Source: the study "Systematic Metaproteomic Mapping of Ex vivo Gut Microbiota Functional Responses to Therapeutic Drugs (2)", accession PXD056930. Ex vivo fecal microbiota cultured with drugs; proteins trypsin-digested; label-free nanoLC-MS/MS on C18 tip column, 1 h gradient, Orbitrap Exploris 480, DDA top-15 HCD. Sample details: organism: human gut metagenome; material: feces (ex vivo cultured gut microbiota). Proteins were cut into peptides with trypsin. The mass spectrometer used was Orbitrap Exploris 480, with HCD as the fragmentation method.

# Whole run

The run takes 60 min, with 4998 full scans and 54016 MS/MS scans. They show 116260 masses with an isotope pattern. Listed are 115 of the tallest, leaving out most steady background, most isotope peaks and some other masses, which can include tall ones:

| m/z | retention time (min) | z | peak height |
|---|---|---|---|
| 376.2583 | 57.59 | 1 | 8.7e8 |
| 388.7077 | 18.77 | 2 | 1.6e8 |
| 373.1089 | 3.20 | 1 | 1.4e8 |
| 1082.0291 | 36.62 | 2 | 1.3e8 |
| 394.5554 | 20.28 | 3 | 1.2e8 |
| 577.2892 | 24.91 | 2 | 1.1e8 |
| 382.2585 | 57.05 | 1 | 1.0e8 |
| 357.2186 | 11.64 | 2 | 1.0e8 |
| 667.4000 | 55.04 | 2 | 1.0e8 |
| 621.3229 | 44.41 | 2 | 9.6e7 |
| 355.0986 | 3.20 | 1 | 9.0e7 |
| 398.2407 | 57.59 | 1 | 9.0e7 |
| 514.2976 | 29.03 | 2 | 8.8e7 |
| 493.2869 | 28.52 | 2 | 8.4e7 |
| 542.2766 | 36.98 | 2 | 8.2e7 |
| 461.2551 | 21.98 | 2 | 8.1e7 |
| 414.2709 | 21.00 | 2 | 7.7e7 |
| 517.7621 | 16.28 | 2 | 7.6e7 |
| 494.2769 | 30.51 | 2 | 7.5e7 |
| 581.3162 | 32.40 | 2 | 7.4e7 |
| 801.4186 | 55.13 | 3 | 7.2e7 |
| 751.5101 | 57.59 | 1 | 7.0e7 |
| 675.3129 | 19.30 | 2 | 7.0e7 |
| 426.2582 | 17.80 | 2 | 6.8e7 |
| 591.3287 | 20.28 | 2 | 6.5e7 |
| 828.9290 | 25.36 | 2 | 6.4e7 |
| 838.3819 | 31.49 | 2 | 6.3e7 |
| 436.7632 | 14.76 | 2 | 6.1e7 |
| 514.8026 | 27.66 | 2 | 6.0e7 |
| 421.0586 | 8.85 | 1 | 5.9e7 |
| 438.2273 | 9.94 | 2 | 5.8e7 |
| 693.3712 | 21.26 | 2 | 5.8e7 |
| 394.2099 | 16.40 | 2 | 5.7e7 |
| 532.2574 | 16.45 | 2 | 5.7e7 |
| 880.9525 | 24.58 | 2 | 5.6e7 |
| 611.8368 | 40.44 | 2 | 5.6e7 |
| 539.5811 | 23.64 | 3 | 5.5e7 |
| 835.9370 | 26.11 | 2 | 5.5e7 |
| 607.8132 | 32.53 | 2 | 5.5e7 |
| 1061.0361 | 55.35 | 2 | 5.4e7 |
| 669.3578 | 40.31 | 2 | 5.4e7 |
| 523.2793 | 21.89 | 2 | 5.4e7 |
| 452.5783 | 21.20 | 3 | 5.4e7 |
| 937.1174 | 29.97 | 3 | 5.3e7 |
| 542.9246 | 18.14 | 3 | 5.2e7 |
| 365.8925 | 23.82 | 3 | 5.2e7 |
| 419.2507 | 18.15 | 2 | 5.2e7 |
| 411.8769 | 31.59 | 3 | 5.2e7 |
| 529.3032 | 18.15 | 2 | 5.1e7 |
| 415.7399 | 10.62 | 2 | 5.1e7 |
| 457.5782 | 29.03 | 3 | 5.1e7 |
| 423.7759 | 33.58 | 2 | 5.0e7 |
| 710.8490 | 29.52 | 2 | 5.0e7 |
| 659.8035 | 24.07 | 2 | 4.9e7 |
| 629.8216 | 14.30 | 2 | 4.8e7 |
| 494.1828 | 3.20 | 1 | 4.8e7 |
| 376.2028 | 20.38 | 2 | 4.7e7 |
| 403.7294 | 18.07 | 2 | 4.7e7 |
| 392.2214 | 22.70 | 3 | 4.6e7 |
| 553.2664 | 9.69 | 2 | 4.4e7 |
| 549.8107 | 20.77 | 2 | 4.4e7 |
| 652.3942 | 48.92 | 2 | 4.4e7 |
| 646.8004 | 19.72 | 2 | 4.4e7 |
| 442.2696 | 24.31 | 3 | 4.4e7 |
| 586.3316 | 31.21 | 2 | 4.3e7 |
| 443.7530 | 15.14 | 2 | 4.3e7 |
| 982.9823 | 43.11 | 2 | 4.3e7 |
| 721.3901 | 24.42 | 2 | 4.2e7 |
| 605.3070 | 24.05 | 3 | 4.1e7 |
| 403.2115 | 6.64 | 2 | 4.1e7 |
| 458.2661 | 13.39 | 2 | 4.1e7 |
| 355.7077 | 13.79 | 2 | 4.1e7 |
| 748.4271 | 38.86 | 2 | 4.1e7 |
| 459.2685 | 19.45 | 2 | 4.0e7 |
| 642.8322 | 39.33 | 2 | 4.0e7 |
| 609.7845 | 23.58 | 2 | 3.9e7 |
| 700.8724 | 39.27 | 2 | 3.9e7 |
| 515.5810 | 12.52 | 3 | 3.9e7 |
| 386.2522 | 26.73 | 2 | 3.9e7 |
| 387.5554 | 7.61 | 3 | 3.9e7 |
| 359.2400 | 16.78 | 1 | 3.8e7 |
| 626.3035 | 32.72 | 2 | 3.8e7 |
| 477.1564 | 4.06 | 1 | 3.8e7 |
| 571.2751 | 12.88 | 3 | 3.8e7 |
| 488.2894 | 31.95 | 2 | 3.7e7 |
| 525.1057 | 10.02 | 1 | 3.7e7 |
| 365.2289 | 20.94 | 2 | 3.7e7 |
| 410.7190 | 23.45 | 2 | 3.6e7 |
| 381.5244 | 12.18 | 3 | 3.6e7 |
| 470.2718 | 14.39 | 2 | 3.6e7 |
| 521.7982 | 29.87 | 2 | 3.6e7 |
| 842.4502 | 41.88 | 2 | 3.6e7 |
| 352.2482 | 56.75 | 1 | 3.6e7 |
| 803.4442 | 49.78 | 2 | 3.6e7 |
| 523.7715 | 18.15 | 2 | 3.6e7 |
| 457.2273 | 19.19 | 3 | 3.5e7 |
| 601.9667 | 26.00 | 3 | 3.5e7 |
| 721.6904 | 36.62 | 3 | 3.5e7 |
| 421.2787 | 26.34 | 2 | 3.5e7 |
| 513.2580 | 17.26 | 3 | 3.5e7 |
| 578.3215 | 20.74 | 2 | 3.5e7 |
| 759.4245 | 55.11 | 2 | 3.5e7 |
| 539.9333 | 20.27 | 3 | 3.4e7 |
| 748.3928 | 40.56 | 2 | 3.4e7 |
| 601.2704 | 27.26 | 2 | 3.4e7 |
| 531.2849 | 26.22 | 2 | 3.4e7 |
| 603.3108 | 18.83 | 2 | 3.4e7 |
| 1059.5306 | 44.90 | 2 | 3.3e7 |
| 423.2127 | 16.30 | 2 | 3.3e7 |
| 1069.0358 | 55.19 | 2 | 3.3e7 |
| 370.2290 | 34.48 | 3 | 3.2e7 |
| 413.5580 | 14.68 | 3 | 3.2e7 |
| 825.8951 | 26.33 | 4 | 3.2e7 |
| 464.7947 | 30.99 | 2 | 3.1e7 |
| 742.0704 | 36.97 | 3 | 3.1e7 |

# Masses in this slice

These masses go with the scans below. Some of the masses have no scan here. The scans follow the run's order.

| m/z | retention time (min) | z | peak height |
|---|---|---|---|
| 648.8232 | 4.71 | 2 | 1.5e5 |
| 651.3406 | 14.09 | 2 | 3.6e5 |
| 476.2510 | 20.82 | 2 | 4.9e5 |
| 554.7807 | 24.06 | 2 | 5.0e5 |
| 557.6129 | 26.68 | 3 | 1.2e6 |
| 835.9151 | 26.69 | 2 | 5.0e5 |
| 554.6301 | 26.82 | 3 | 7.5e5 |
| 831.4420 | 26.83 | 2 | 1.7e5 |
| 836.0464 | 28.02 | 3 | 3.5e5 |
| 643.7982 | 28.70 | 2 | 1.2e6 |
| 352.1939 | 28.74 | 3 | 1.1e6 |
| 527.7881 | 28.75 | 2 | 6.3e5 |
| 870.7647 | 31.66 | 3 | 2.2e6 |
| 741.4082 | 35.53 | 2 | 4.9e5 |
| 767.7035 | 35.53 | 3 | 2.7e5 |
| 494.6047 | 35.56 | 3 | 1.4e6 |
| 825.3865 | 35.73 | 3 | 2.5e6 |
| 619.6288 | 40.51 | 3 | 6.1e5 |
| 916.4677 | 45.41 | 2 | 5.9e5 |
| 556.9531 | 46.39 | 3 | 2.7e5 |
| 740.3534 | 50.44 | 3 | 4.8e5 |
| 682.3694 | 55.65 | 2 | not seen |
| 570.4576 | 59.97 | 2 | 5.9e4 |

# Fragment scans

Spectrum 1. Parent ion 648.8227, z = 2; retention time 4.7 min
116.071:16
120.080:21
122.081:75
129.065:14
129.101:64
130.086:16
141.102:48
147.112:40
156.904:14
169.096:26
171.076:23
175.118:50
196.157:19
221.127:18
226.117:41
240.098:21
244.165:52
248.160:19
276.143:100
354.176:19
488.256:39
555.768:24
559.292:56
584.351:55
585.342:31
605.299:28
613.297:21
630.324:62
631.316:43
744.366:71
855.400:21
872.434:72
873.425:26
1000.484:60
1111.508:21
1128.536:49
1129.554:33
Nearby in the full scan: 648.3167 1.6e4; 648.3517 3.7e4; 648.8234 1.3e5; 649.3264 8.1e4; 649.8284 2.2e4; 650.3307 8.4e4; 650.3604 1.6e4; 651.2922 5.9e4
Ranked matches:
1. APQQQNAAGQQR [99%]
Assignments: 129.065 [internal AG], 141.102 [a2], 169.096 [b2], 175.118 [y1], 226.117 [internal PQ], 354.176 [internal PQQ], 488.256 [y4], 559.292 [y5], 613.297 [y11^2+], 630.324 [y6], 744.366 [y7], 855.400 [y8-17], 872.434 [y8], 1000.484 [y9], 1111.508 [y10-17], 1128.536 [y10]

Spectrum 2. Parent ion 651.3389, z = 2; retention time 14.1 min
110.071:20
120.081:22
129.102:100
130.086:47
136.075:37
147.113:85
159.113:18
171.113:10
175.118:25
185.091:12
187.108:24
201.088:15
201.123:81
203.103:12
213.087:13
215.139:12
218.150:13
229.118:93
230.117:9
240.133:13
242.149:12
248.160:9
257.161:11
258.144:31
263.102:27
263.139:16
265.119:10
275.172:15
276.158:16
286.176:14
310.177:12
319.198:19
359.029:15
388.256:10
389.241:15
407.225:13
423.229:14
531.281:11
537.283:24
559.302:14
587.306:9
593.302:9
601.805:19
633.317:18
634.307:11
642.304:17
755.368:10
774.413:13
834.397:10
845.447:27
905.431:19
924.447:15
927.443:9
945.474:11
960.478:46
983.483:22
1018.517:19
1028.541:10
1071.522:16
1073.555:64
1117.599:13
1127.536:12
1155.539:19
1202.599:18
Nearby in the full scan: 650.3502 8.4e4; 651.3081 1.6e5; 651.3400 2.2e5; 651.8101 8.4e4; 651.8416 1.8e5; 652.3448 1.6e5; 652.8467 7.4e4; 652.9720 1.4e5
Ranked matches:
1. VELDASRPDTAK [99%]
Assignments: 129.102 [y1-18], 130.086 [y1-17], 147.113 [y1], 185.091 [internal PD-28], 201.123 [a2], 213.087 [internal PD], 218.150 [y2], 229.118 [b2], 319.198 [y3], 423.229 [y8^2+], 531.281 [y5], 537.283 [y10^2+], 601.805 [y11^2+], 774.413 [y7], 845.447 [y8], 960.478 [y9], 983.483 [b9], 1073.555 [y10], 1202.599 [y11]

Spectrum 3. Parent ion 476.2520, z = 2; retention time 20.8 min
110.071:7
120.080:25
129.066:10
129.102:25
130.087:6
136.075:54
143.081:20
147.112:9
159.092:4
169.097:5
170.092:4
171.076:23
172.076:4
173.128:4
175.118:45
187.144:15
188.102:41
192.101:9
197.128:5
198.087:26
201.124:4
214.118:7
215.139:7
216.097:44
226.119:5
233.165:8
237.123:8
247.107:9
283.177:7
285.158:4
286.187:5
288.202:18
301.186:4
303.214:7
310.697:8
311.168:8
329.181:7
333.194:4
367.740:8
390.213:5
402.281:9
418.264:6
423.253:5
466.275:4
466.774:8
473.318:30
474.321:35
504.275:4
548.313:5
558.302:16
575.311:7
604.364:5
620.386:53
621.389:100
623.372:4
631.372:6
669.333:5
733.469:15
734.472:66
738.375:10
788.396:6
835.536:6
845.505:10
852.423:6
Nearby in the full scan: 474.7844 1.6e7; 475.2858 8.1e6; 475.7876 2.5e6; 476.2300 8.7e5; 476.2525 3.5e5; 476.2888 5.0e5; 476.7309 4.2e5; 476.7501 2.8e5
Ranked matches:
1. VNYATDLR [90%]
Assignments: 136.075 [immonium Y], 175.118 [y1], 214.118 [b2], 288.202 [y2], 504.275 [y4], 575.311 [y5], 738.375 [y6], 852.423 [y7]

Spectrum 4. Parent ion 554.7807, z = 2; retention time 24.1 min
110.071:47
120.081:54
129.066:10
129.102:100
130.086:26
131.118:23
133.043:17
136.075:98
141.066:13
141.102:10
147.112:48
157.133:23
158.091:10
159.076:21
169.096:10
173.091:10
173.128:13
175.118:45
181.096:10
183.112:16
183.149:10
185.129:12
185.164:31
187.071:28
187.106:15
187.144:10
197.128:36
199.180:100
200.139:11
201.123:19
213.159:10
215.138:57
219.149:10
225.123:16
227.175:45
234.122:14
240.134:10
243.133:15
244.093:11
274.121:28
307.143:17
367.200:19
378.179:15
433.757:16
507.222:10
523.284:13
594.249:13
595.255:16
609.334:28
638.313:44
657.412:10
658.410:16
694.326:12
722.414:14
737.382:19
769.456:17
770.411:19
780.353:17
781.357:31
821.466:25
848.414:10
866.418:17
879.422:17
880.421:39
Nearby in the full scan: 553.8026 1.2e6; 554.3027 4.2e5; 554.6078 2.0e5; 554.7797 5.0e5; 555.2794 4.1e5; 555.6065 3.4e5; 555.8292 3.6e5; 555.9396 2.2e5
Ranked matches:
1. ELEVN[+0.9840]GVGYK [99%]
Assignments: 129.102 [y1-18], 130.086 [y1-17], 136.075 [immonium Y], 147.112 [y1], 215.138 [a2], 225.123 [b2-18], 243.133 [b2], 367.200 [y3], 523.284 [y5], 638.313 [y6], 737.382 [y7], 848.414 [y8-18], 866.418 [y8]

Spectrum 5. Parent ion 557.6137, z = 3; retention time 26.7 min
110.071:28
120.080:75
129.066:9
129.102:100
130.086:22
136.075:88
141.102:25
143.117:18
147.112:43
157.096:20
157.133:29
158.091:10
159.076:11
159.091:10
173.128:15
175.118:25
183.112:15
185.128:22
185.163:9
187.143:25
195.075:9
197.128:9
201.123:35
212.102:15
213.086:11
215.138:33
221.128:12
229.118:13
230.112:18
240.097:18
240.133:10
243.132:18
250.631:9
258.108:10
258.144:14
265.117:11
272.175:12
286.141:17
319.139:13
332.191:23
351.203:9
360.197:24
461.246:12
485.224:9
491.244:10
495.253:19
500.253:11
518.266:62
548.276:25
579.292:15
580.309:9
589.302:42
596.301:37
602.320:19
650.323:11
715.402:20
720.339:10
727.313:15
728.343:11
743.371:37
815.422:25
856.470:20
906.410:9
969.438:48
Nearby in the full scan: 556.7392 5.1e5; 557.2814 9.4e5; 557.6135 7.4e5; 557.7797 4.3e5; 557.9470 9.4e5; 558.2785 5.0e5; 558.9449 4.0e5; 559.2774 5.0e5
Ranked matches:
1. LEAQHAFGDIAGTGAGR [99%]
Assignments: 110.071 [immonium H], 120.080 [immonium F], 158.091 [y1-17], 175.118 [y1], 212.102 [internal AGT-18], 215.138 [a2], 230.112 [internal AGT], 243.132 [b2], 250.631 [y6-18^2+], 286.141 [internal GDI], 360.197 [y4], 461.246 [y5], 485.224 [b9^2+], 500.253 [y6-18], 518.266 [y6], 579.292 [b5], 589.302 [y7], 650.323 [b6], 720.339 [b15^2+], 969.438 [b9]

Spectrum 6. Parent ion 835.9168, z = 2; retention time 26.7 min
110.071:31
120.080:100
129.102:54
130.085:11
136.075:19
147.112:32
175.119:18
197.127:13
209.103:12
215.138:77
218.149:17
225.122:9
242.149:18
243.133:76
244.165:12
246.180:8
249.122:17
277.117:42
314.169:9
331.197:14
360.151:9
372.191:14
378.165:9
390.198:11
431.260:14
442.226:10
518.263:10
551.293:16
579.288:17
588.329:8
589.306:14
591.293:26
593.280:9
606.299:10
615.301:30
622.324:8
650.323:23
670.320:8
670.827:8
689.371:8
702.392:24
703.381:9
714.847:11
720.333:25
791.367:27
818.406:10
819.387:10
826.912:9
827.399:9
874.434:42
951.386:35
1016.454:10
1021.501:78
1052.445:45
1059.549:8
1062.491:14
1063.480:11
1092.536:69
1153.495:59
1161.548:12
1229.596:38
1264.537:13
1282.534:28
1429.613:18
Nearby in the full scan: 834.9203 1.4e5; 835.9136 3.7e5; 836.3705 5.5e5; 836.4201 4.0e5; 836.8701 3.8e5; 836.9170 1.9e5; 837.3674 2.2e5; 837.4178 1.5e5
Same neutral mass as scan 5, at another charge and at about the same time. Shared peaks include scan 5's b2, b5, b6, y1, y6 and y7.
Ranked matches:
1. LEAQHAFGDIAGTGAGR [99%]
Assignments: 110.071 [immonium H], 120.080 [immonium F], 175.119 [y1], 209.103 [internal HA], 215.138 [a2], 225.122 [b2-18], 242.149 [internal IAG], 243.133 [b2], 314.169 [b3], 442.226 [b4], 518.263 [y6], 551.293 [a5], 579.288 [b5], 589.306 [y7], 606.299 [y13-18^2+], 615.301 [y13^2+], 622.324 [a6], 650.323 [b6], 670.320 [y14-18^2+], 670.827 [y14-18^2+ isotope], 702.392 [y8], 714.847 [y15^2+], 826.912 [precursor-18^2+], 827.399 [precursor-17^2+], 874.434 [y10], 1021.501 [y11], 1092.536 [y12], 1229.596 [y13]

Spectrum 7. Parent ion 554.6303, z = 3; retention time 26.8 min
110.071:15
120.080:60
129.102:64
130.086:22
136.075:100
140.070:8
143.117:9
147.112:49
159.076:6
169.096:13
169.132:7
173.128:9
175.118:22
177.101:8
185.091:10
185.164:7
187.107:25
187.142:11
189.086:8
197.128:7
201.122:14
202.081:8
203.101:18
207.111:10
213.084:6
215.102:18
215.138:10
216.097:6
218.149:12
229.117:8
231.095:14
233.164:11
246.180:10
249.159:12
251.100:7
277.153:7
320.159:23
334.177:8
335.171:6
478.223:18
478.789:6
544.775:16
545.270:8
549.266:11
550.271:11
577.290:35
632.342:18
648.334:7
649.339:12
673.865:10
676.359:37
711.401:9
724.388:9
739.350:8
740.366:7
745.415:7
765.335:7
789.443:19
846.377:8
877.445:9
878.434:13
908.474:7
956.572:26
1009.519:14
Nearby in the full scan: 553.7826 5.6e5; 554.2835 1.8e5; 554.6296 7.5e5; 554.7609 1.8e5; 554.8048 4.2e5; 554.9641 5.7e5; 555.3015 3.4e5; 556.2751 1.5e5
Ranked matches:
1. VDTGGFEPVKSEGIVK [85%]
Assignments: 120.080 [immonium F], 129.102 [y1-18], 130.086 [y1-17], 147.112 [y1], 187.107 [a2], 215.102 [b2], 216.097 [internal TGG], 246.180 [y2], 478.789 [y9^2+], 550.271 [b11-18^2+], 673.865 [y13^2+], 724.388 [y14^2+], 956.572 [y9]

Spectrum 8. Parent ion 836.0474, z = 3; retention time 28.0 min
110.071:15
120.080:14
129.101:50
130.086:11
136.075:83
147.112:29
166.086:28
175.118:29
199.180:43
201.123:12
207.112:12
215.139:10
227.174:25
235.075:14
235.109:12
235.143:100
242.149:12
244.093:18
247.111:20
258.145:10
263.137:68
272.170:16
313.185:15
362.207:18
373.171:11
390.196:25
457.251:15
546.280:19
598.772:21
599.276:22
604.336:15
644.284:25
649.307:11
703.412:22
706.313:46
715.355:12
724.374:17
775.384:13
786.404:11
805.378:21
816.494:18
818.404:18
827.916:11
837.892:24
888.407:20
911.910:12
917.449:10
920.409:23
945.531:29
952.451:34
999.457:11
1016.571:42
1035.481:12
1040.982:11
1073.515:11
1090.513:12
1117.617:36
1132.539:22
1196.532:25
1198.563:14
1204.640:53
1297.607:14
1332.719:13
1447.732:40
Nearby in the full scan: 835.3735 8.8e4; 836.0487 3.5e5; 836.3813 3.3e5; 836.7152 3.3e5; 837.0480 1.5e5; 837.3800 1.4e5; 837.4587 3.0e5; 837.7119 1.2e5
Ranked matches:
1. YVVM[+15.9949]SAPSKDDTPM[+15.9949]FVC[+57.0215]GVNEK [99%]
Assignments: 120.080 [immonium F], 129.101 [y1-18], 130.086 [y1-17], 136.075 [immonium Y], 147.112 [y1], 235.075 [internal M[+15.9949]S], 235.143 [a2], 244.093 [internal NE], 247.111 [internal VM[+15.9949]], 258.145 [y2-18], 263.137 [b2], 313.185 [internal PSK], 362.207 [b3], 373.171 [y3-17], 390.196 [y3], 546.280 [y5], 598.772 [y10^2+], 599.276 [y10^2+ isotope], 644.284 [internal PSKDDT], 649.307 [y11^2+], 706.313 [y6], 805.378 [y7], 888.407 [y16-64^2+], 911.910 [y16-17^2+], 920.409 [y16^2+], 952.451 [y8], 999.457 [y18^2+], 1035.481 [y9-64], 1132.539 [y10-64], 1196.532 [y10]

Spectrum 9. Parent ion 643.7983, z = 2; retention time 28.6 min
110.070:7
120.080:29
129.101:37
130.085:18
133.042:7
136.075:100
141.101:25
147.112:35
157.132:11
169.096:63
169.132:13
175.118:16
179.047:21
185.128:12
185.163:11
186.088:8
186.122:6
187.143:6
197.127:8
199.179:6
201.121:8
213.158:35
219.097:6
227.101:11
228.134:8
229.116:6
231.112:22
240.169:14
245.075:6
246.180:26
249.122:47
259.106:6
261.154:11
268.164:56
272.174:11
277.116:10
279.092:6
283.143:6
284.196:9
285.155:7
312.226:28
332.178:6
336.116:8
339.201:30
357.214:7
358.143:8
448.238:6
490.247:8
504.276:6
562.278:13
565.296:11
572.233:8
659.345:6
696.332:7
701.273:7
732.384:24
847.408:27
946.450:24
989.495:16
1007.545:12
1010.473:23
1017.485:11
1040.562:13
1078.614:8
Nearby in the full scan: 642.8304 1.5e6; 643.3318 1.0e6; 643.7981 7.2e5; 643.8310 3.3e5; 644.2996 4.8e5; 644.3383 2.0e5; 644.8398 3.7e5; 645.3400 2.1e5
Ranked matches:
1. EFYDGLNSDVK [99%]
Assignments: 120.080 [immonium F], 129.101 [y1-18], 130.085 [y1-17], 136.075 [immonium Y], 147.112 [y1], 246.180 [y2], 249.122 [a2], 259.106 [b2-18], 277.116 [b2], 285.155 [internal GLN], 336.116 [internal YDG], 448.238 [y4], 562.278 [y5], 732.384 [y7], 847.408 [y8], 1010.473 [y9]

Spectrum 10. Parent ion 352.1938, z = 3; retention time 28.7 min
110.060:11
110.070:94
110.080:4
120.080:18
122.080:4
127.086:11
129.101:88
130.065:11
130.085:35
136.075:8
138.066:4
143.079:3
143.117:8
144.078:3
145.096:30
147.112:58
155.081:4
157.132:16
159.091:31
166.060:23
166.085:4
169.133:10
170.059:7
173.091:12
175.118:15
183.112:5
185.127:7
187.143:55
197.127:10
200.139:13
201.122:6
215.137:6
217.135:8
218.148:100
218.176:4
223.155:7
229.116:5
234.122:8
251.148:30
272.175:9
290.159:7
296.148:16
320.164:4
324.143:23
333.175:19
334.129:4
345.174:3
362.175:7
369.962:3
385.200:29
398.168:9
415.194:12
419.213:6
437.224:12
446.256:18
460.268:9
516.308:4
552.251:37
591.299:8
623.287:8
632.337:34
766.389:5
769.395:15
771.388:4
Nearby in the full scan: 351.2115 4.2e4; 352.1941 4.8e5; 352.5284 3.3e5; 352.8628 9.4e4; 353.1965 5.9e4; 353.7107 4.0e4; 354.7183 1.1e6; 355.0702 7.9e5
Ranked matches:
1. ATIHWLDAK [99%]
Assignments: 110.070 [immonium H], 129.101 [y1-18], 130.085 [y1-17], 145.096 [a2], 147.112 [y1], 155.081 [b2-18], 159.091 [immonium W], 173.091 [b2], 187.143 [internal TI-28], 197.127 [internal TI-18], 200.139 [y2-18], 201.122 [y2-17], 215.137 [internal TI], 218.148 [y2], 223.155 [internal IH-28], 229.116 [internal LD], 251.148 [internal IH], 296.148 [internal HW-28], 324.143 [internal HW], 333.175 [y3], 385.200 [y6^2+], 415.194 [internal WLD], 419.213 [b7^2+], 437.224 [internal IHW], 446.256 [y4], 552.251 [internal HWLD], 591.299 [b5-18], 632.337 [y5], 769.395 [y6]

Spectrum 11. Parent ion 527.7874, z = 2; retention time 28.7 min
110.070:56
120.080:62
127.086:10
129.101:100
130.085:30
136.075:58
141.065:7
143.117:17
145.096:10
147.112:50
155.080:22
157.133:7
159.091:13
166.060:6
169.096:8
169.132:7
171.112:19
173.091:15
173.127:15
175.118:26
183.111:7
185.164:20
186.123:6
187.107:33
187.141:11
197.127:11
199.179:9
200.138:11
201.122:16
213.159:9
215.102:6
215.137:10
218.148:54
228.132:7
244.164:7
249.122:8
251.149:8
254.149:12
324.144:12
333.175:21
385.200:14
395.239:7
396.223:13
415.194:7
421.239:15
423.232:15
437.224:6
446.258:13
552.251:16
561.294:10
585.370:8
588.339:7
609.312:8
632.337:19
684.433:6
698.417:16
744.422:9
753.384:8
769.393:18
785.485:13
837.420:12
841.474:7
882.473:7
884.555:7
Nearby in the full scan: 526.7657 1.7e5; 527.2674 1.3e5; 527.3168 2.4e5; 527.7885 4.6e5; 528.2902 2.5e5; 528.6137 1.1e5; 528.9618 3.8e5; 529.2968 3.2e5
Same neutral mass as scan 10, at another charge and at about the same time. Recurring here: scan 10's b2, y1, y2, y3, y4, y5, y6 and y6^2+.
Ranked matches:
1. ATIHWLDAK [99%]
Assignments: 110.070 [immonium H], 129.101 [y1-18], 130.085 [y1-17], 145.096 [a2], 147.112 [y1], 155.080 [b2-18], 159.091 [immonium W], 173.091 [b2], 200.138 [y2-18], 201.122 [y2-17], 218.148 [y2], 333.175 [y3], 385.200 [y6^2+], 395.239 [a4], 415.194 [internal WLD], 423.232 [b4], 437.224 [internal IHW], 446.258 [y4], 552.251 [internal HWLD], 609.312 [b5], 632.337 [y5], 769.393 [y6], 837.420 [b7], 882.473 [y7]

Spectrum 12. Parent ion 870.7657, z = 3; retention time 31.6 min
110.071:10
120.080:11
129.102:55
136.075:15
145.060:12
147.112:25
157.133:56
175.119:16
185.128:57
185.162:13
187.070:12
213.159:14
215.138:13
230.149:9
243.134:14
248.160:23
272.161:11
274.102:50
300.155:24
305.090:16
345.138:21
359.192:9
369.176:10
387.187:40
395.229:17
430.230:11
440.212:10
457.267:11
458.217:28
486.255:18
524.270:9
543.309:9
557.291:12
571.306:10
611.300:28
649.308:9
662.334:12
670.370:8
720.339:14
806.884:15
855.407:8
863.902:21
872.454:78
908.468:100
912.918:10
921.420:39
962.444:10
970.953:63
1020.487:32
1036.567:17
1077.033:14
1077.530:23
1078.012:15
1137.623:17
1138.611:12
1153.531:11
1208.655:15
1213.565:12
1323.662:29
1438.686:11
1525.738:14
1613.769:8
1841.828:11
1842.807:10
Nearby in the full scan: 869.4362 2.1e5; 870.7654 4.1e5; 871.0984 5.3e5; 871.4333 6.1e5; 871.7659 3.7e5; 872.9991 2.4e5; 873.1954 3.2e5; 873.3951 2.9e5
Ranked matches:
1. IASGELVVDNSSDDATKPTVSEFTK [99%]
Assignments: 120.080 [immonium F], 129.102 [y1-18], 145.060 [internal SG], 147.112 [y1], 157.133 [a2], 185.128 [b2], 185.162 [internal LV-28], 187.070 [internal GE], 213.159 [internal LV], 215.138 [internal EL-28], 230.149 [y2-18], 243.134 [internal EL], 248.160 [y2], 272.161 [b3], 274.102 [internal SGE], 300.155 [internal GEL], 345.138 [internal ASGE], 387.187 [internal SGEL], 395.229 [y3], 430.230 [a5], 440.212 [b5-18], 458.217 [b5], 524.270 [y4], 543.309 [a6], 571.306 [b6], 611.300 [y5], 662.334 [y12^2+], 670.370 [b7], 806.884 [y15^2+], 855.407 [y16-17^2+], 863.902 [y16^2+], 908.468 [y8], 912.918 [y17-17^2+], 921.420 [y17^2+], 962.444 [y18-17^2+], 970.953 [y18^2+], 1020.487 [y19^2+], 1036.567 [y9], 1077.033 [y20^2+], 1077.530 [y20^2+ isotope], 1137.623 [y10], 1208.655 [y11], 1213.565 [y23^2+], 1323.662 [y12], 1438.686 [y13], 1525.738 [y14], 1841.828 [y17]

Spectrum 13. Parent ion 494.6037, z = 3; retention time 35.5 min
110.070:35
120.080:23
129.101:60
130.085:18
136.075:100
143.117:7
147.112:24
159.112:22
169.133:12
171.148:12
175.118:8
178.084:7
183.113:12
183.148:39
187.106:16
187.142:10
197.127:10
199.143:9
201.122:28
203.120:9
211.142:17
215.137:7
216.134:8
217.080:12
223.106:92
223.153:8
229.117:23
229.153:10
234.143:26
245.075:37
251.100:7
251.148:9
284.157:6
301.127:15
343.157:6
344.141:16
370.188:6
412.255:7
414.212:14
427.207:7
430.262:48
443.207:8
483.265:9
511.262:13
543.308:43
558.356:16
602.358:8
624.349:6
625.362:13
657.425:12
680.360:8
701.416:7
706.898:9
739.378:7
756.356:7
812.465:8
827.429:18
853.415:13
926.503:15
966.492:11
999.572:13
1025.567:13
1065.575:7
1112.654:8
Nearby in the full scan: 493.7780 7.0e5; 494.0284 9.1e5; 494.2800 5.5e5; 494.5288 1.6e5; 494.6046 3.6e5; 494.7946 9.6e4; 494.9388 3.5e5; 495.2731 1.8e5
Ranked matches:
1. IDEVVVFHPLGEK [99%]
Assignments: 110.070 [immonium H], 120.080 [immonium F], 129.101 [y1-18], 130.085 [y1-17], 147.112 [y1], 201.122 [a2], 229.117 [b2], 344.141 [internal DEV], 443.207 [internal DEVV], 483.265 [internal VVFH], 543.308 [y5], 680.360 [y6], 827.429 [y7], 926.503 [y8], 1025.567 [y9]
Probable co-eluting peptide: VSYPIYHIDNIVKPVSK (4+), giving 187.106 [b2], 234.143 [y2], 430.262 [y4], 558.356 [y5], 657.425 [y6], 999.572 [y9], 1112.654 [y10]

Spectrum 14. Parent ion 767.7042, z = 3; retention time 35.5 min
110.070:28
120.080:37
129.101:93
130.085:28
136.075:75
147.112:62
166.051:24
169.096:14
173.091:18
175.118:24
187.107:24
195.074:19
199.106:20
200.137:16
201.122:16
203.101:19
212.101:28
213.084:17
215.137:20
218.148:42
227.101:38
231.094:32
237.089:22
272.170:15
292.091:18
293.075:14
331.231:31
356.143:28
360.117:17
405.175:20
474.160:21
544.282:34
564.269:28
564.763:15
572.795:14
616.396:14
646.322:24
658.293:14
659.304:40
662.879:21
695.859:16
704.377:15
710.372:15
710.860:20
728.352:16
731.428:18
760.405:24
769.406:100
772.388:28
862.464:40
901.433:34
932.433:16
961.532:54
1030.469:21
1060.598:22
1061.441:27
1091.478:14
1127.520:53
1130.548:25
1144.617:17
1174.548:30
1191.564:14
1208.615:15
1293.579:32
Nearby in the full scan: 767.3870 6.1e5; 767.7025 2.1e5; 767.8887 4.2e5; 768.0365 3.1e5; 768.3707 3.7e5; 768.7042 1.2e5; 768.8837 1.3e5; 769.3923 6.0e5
Ranked matches:
1. KLPDYAEDELPEEIDSANPR [90%]
Assignments: 136.075 [immonium Y], 175.118 [y1], 272.170 [y2], 356.143 [internal PEE], 544.282 [y5], 564.269 [y10^2+], 659.304 [y6], 772.388 [y7], 901.433 [y8], 932.433 [b8], 1030.469 [y9], 1127.520 [y10], 1174.548 [b10]
Probable co-eluting peptide: NPDM[+15.9949]VVMDTAIIAK (2+), giving 147.112 [y1], 212.101 [b2], 218.148 [y2], 331.231 [y3], 474.160 [b4], 616.396 [y6], 731.428 [y7], 862.464 [y8], 961.532 [y9], 1060.598 [y10]

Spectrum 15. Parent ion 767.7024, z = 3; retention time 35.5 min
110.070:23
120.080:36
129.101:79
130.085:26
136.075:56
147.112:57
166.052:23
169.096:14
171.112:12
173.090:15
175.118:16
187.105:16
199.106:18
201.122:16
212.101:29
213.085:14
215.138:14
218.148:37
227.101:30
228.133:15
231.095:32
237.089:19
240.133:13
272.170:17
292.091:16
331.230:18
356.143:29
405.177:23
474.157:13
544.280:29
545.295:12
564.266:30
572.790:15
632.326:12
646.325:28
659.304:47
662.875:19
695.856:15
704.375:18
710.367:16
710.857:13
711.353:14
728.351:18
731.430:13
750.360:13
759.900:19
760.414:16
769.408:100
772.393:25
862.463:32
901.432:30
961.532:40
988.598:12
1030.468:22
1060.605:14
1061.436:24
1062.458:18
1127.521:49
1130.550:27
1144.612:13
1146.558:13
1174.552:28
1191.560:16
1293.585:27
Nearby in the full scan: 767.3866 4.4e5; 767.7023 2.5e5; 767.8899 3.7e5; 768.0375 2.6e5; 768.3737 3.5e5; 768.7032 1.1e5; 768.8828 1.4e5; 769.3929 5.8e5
The same precursor as scan 14 and at about the same time. The peaks in common include scan 14's y2, y5, y6, y7, y8, y9, y10 and y10^2+.
Ranked matches:
1. KLPDYAEDELPEEIDSANPR [90%]
Assignments: 136.075 [immonium Y], 175.118 [y1], 272.170 [y2], 356.143 [internal PEE], 544.280 [y5], 564.266 [y10^2+], 659.304 [y6], 772.393 [y7], 901.432 [y8], 1030.468 [y9], 1127.521 [y10], 1146.558 [a10], 1174.552 [b10]
Probable co-eluting peptide: NPDM[+15.9949]VVMDTAIIAK (2+), giving 147.112 [y1], 212.101 [b2], 218.148 [y2], 331.230 [y3], 731.430 [y7], 862.463 [y8], 961.532 [y9], 1060.605 [y10]

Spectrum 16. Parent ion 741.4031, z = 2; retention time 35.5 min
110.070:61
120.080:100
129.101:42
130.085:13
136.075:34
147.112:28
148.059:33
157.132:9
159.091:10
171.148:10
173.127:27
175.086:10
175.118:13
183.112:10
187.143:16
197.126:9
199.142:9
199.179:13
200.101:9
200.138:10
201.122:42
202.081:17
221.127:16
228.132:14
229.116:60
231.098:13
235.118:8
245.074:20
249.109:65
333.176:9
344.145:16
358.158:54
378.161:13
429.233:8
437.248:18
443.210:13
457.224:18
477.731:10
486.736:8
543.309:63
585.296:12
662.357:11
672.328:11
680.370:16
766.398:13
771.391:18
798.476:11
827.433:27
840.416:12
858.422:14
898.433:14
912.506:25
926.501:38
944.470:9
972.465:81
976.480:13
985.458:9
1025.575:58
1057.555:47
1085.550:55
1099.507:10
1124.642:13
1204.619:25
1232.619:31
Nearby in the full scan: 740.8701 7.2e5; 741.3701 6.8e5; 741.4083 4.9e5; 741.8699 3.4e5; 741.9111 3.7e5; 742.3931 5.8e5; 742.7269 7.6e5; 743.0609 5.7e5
Same neutral mass as scan 13, at another charge and at about the same time. Shared peaks include that scan's b2, y1, y5, y6, y7, y8 and y9.
Ranked matches:
1. IDEVVVFHPLGEK [99%]
Assignments: 110.070 [immonium H], 120.080 [immonium F], 129.101 [y1-18], 130.085 [y1-17], 147.112 [y1], 171.148 [internal VV-28], 199.142 [internal VV], 201.122 [a2], 229.116 [b2], 235.118 [internal HP], 245.074 [internal DE], 333.176 [y3], 344.145 [internal DEV], 358.158 [b3], 429.233 [y4-17], 443.210 [internal DEVV], 457.224 [b4], 543.309 [y5], 662.357 [y6-18], 680.370 [y6], 827.433 [y7], 926.501 [y8], 1025.575 [y9], 1124.642 [y10]
Probable co-eluting peptide: IAREDSVSNLFTE (2+), giving 148.059 [y1], 585.296 [b5], 672.328 [b6], 771.391 [b7], 858.422 [b8], 972.465 [b9], 1085.550 [b10], 1232.619 [b11]

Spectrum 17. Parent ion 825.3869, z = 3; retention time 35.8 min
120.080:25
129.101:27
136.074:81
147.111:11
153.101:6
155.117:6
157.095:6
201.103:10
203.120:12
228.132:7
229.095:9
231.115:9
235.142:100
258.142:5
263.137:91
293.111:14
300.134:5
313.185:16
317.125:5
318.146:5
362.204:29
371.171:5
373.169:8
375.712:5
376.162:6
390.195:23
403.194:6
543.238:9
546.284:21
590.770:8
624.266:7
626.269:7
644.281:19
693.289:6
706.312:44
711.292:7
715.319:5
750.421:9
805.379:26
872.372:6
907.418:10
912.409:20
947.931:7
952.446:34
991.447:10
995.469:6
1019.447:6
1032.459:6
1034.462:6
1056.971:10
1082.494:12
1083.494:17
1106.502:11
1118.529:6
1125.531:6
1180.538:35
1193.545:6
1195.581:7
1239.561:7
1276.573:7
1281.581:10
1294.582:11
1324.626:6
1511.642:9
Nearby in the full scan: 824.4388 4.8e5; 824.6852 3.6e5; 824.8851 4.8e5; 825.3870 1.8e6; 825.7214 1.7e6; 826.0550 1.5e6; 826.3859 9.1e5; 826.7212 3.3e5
Compared with scan 8, the neutral mass is about 31.98 Da lighter. Shared peaks include scan 8's b2, b3, y1, y3, y5, y6, y7 and y8.
Ranked matches:
1. YVVMSAPSKDDTPMFVC[+57.0215]GVNEK [99%]
Assignments: 120.080 [immonium F], 129.101 [y1-18], 136.074 [immonium Y], 147.111 [y1], 157.095 [internal GV], 203.120 [internal VM-28], 231.115 [internal VM], 235.142 [a2], 258.142 [y2-18], 263.137 [b2], 300.134 [internal VMS-18], 313.185 [internal PSK], 317.125 [internal VC[+57.0215]G], 318.146 [internal VMS], 362.204 [b3], 373.169 [y3-17], 390.195 [y3], 403.194 [y7^2+], 543.238 [internal PSKDD], 546.284 [y5], 590.770 [y10^2+], 644.281 [internal PSKDDT], 706.312 [y6], 805.379 [y7], 912.409 [y16^2+], 947.931 [y17^2+], 952.446 [y8], 991.447 [y18^2+], 1034.462 [b19-17^2+], 1056.971 [y19^2+], 1083.494 [y9], 1106.502 [y20^2+], 1180.538 [y10], 1193.545 [b11], 1276.573 [b12-18], 1281.581 [y11], 1294.582 [b12], 1511.642 [y13]

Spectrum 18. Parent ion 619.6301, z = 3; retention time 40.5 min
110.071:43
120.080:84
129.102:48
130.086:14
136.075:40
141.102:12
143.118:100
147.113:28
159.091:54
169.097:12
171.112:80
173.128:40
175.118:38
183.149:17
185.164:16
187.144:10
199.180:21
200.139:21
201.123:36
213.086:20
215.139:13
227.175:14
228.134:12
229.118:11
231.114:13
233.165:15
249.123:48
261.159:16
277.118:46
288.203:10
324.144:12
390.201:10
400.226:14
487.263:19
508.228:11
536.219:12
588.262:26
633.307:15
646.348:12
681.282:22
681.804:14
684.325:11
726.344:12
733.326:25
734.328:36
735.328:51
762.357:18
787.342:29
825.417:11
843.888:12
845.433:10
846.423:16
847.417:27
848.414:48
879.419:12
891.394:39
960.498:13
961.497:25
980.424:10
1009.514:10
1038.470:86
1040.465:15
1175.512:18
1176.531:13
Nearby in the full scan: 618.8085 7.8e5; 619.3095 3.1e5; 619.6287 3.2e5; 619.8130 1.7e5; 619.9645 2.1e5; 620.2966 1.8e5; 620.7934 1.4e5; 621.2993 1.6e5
Ranked matches:
1. AVLPDWHFEEANC[+57.0215]IR [99%]
Assignments: 110.071 [immonium H], 120.080 [immonium F], 143.118 [a2], 159.091 [immonium W], 171.112 [b2], 175.118 [y1], 288.203 [y2], 536.219 [internal PDWH], 588.262 [y9^2+], 633.307 [y5], 762.357 [y6], 787.342 [y12^2+], 843.888 [y13^2+], 891.394 [y7], 1038.470 [y8], 1175.512 [y9]
Probable co-eluting peptide: EFLLDMSPAGR (2+), giving 277.118 [b2], 390.201 [b3], 400.226 [y4], 487.263 [y5], 733.326 [y7]

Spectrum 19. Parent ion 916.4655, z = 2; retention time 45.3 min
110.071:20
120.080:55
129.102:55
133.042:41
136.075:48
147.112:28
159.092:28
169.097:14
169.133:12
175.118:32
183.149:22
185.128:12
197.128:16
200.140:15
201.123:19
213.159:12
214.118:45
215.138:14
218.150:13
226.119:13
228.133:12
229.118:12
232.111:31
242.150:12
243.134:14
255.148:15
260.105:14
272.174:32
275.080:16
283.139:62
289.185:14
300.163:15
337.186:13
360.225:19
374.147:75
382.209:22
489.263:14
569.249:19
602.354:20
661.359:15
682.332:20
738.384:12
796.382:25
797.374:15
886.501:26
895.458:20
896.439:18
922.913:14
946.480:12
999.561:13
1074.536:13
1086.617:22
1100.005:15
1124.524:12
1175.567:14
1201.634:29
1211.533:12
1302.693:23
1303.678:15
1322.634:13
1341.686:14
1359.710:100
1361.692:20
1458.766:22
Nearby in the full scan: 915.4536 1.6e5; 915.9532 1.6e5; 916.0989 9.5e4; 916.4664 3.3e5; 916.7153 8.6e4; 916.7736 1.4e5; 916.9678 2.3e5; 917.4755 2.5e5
Ranked matches:
1. VNC[+57.0215]VGTDSINAVLEAAAK [99%]
Assignments: 129.102 [y1-18], 133.042 [immonium C(cam)], 147.112 [y1], 200.140 [y2-18], 201.123 [y2-17], 214.118 [b2], 218.150 [y2], 289.185 [y3], 360.225 [y4], 374.147 [b3], 489.263 [y5], 602.354 [y6], 886.501 [y9], 1086.617 [y11], 1201.634 [y12], 1302.693 [y13], 1341.686 [y14-18], 1359.710 [y14], 1458.766 [y15]

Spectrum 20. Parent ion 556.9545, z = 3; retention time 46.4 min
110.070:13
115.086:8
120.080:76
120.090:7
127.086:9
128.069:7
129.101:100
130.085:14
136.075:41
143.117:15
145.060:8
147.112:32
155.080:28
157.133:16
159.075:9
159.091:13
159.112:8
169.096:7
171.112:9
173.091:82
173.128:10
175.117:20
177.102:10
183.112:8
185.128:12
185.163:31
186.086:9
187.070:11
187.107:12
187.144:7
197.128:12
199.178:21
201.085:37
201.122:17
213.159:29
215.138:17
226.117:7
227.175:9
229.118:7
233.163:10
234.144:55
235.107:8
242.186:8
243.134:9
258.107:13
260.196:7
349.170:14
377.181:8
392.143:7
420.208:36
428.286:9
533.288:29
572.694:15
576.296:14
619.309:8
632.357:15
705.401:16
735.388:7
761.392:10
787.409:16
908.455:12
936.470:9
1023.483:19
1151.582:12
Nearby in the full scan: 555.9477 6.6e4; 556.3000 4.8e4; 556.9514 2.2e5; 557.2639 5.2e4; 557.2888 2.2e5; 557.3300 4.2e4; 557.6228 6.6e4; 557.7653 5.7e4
Ranked matches:
1. AEGFIKDFEVIADSK [99%]
Assignments: 120.080 [immonium F], 129.101 [y1-18], 130.085 [y1-17], 147.112 [y1], 157.133 [internal IA-28], 159.075 [internal EG-28], 173.091 [a2], 185.128 [internal IA], 185.163 [internal VI-28], 187.070 [internal EG], 201.085 [b2], 201.122 [internal EV-28], 213.159 [internal VI], 229.118 [internal EV], 234.144 [y2], 242.186 [internal IK], 258.107 [b3], 349.170 [y3], 392.143 [internal DFE], 420.208 [y4], 533.288 [y5], 576.296 [y10^2+], 632.357 [y6], 761.392 [b7], 908.455 [b8], 1023.483 [y9], 1151.582 [y10]

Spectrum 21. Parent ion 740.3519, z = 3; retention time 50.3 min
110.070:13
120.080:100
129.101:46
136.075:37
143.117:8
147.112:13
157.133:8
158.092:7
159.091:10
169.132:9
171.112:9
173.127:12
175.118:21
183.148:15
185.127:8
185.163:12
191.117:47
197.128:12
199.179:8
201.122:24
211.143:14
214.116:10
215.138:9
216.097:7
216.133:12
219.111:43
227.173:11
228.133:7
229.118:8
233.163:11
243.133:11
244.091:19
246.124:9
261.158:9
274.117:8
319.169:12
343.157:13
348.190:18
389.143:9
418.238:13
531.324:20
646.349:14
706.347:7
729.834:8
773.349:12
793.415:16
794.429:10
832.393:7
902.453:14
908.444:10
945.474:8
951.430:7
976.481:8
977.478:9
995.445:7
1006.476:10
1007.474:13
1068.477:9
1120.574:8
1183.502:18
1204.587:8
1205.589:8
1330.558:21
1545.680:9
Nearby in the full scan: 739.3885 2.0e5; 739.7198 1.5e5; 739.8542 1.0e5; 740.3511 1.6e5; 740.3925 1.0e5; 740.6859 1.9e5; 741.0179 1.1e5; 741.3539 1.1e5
Ranked matches:
1. AFVNEISKFDC[+57.0215]DFDLVSGR [99%]
Assignments: 120.080 [immonium F], 158.092 [y1-17], 173.127 [internal IS-28], 175.118 [y1], 191.117 [a2], 201.122 [internal IS], 214.116 [internal VN], 215.138 [internal EI-28], 216.097 [internal NE-28], 216.133 [internal SK], 219.111 [b2], 229.118 [internal DL], 243.133 [internal EI], 244.091 [internal NE], 319.169 [y3], 343.157 [internal VNE], 418.238 [y4], 531.324 [y5], 646.349 [y6], 729.834 [y12^2+], 773.349 [y13^2+], 793.415 [y7], 908.444 [y8], 951.430 [y16^2+], 1068.477 [y9], 1183.502 [y10], 1330.558 [y11], 1545.680 [y13]

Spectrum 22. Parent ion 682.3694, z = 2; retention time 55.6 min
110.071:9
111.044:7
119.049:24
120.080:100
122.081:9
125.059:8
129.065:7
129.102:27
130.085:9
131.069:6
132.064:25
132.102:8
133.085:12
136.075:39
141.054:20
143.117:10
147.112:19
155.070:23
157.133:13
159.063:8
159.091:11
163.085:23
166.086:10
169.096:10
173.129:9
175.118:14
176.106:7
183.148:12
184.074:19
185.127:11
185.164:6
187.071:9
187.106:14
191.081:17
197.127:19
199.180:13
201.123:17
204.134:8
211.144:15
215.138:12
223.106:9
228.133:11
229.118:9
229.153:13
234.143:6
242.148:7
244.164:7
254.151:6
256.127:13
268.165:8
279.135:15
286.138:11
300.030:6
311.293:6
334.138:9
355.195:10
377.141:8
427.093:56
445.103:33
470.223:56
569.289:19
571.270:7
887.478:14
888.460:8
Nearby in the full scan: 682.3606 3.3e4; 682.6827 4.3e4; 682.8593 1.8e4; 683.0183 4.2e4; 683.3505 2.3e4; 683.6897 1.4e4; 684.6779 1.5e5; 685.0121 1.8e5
Ranked matches: not identified

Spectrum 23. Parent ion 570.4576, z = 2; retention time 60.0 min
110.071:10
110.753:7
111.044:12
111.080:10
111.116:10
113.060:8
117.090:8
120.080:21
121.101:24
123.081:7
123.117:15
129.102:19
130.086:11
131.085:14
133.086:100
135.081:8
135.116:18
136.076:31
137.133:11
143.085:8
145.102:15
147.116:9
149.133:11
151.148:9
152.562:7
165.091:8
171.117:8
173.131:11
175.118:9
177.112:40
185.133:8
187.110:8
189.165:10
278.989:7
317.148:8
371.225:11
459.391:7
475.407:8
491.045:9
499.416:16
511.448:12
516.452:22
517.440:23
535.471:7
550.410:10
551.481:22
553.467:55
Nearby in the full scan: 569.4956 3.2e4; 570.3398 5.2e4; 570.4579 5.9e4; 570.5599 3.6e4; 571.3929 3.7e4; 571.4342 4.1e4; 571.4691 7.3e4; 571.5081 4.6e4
Ranked matches: none found

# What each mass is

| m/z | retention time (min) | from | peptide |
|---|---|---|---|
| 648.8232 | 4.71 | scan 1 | APQQQNAAGQQR |
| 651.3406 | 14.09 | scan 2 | VELDASRPDTAK |
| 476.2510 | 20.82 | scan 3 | VNYATDLR |
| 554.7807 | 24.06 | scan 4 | ELEVN[+0.9840]GVGYK |
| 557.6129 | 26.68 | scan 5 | LEAQHAFGDIAGTGAGR |
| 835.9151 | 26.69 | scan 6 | LEAQHAFGDIAGTGAGR |
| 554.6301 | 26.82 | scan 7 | VDTGGFEPVKSEGIVK |
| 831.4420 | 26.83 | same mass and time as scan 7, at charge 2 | VDTGGFEPVKSEGIVK |
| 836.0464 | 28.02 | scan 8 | YVVM[+15.9949]SAPSKDDTPM[+15.9949]FVC[+57.0215]GVNEK |
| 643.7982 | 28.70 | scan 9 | EFYDGLNSDVK |
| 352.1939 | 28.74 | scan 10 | ATIHWLDAK |
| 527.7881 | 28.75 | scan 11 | ATIHWLDAK |
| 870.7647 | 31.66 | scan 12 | IASGELVVDNSSDDATKPTVSEFTK |
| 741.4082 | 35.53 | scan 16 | IDEVVVFHPLGEK |
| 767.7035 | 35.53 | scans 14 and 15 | KLPDYAEDELPEEIDSANPR |
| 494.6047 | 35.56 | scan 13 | IDEVVVFHPLGEK |
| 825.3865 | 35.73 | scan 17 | YVVMSAPSKDDTPMFVC[+57.0215]GVNEK |
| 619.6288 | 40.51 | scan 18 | AVLPDWHFEEANC[+57.0215]IR |
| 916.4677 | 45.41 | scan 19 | VNC[+57.0215]VGTDSINAVLEAAAK |
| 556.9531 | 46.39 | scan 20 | AEGFIKDFEVIADSK |
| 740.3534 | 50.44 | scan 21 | AFVNEISKFDC[+57.0215]DFDLVSGR |
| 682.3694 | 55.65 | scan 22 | unknown |
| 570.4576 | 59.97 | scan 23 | unknown |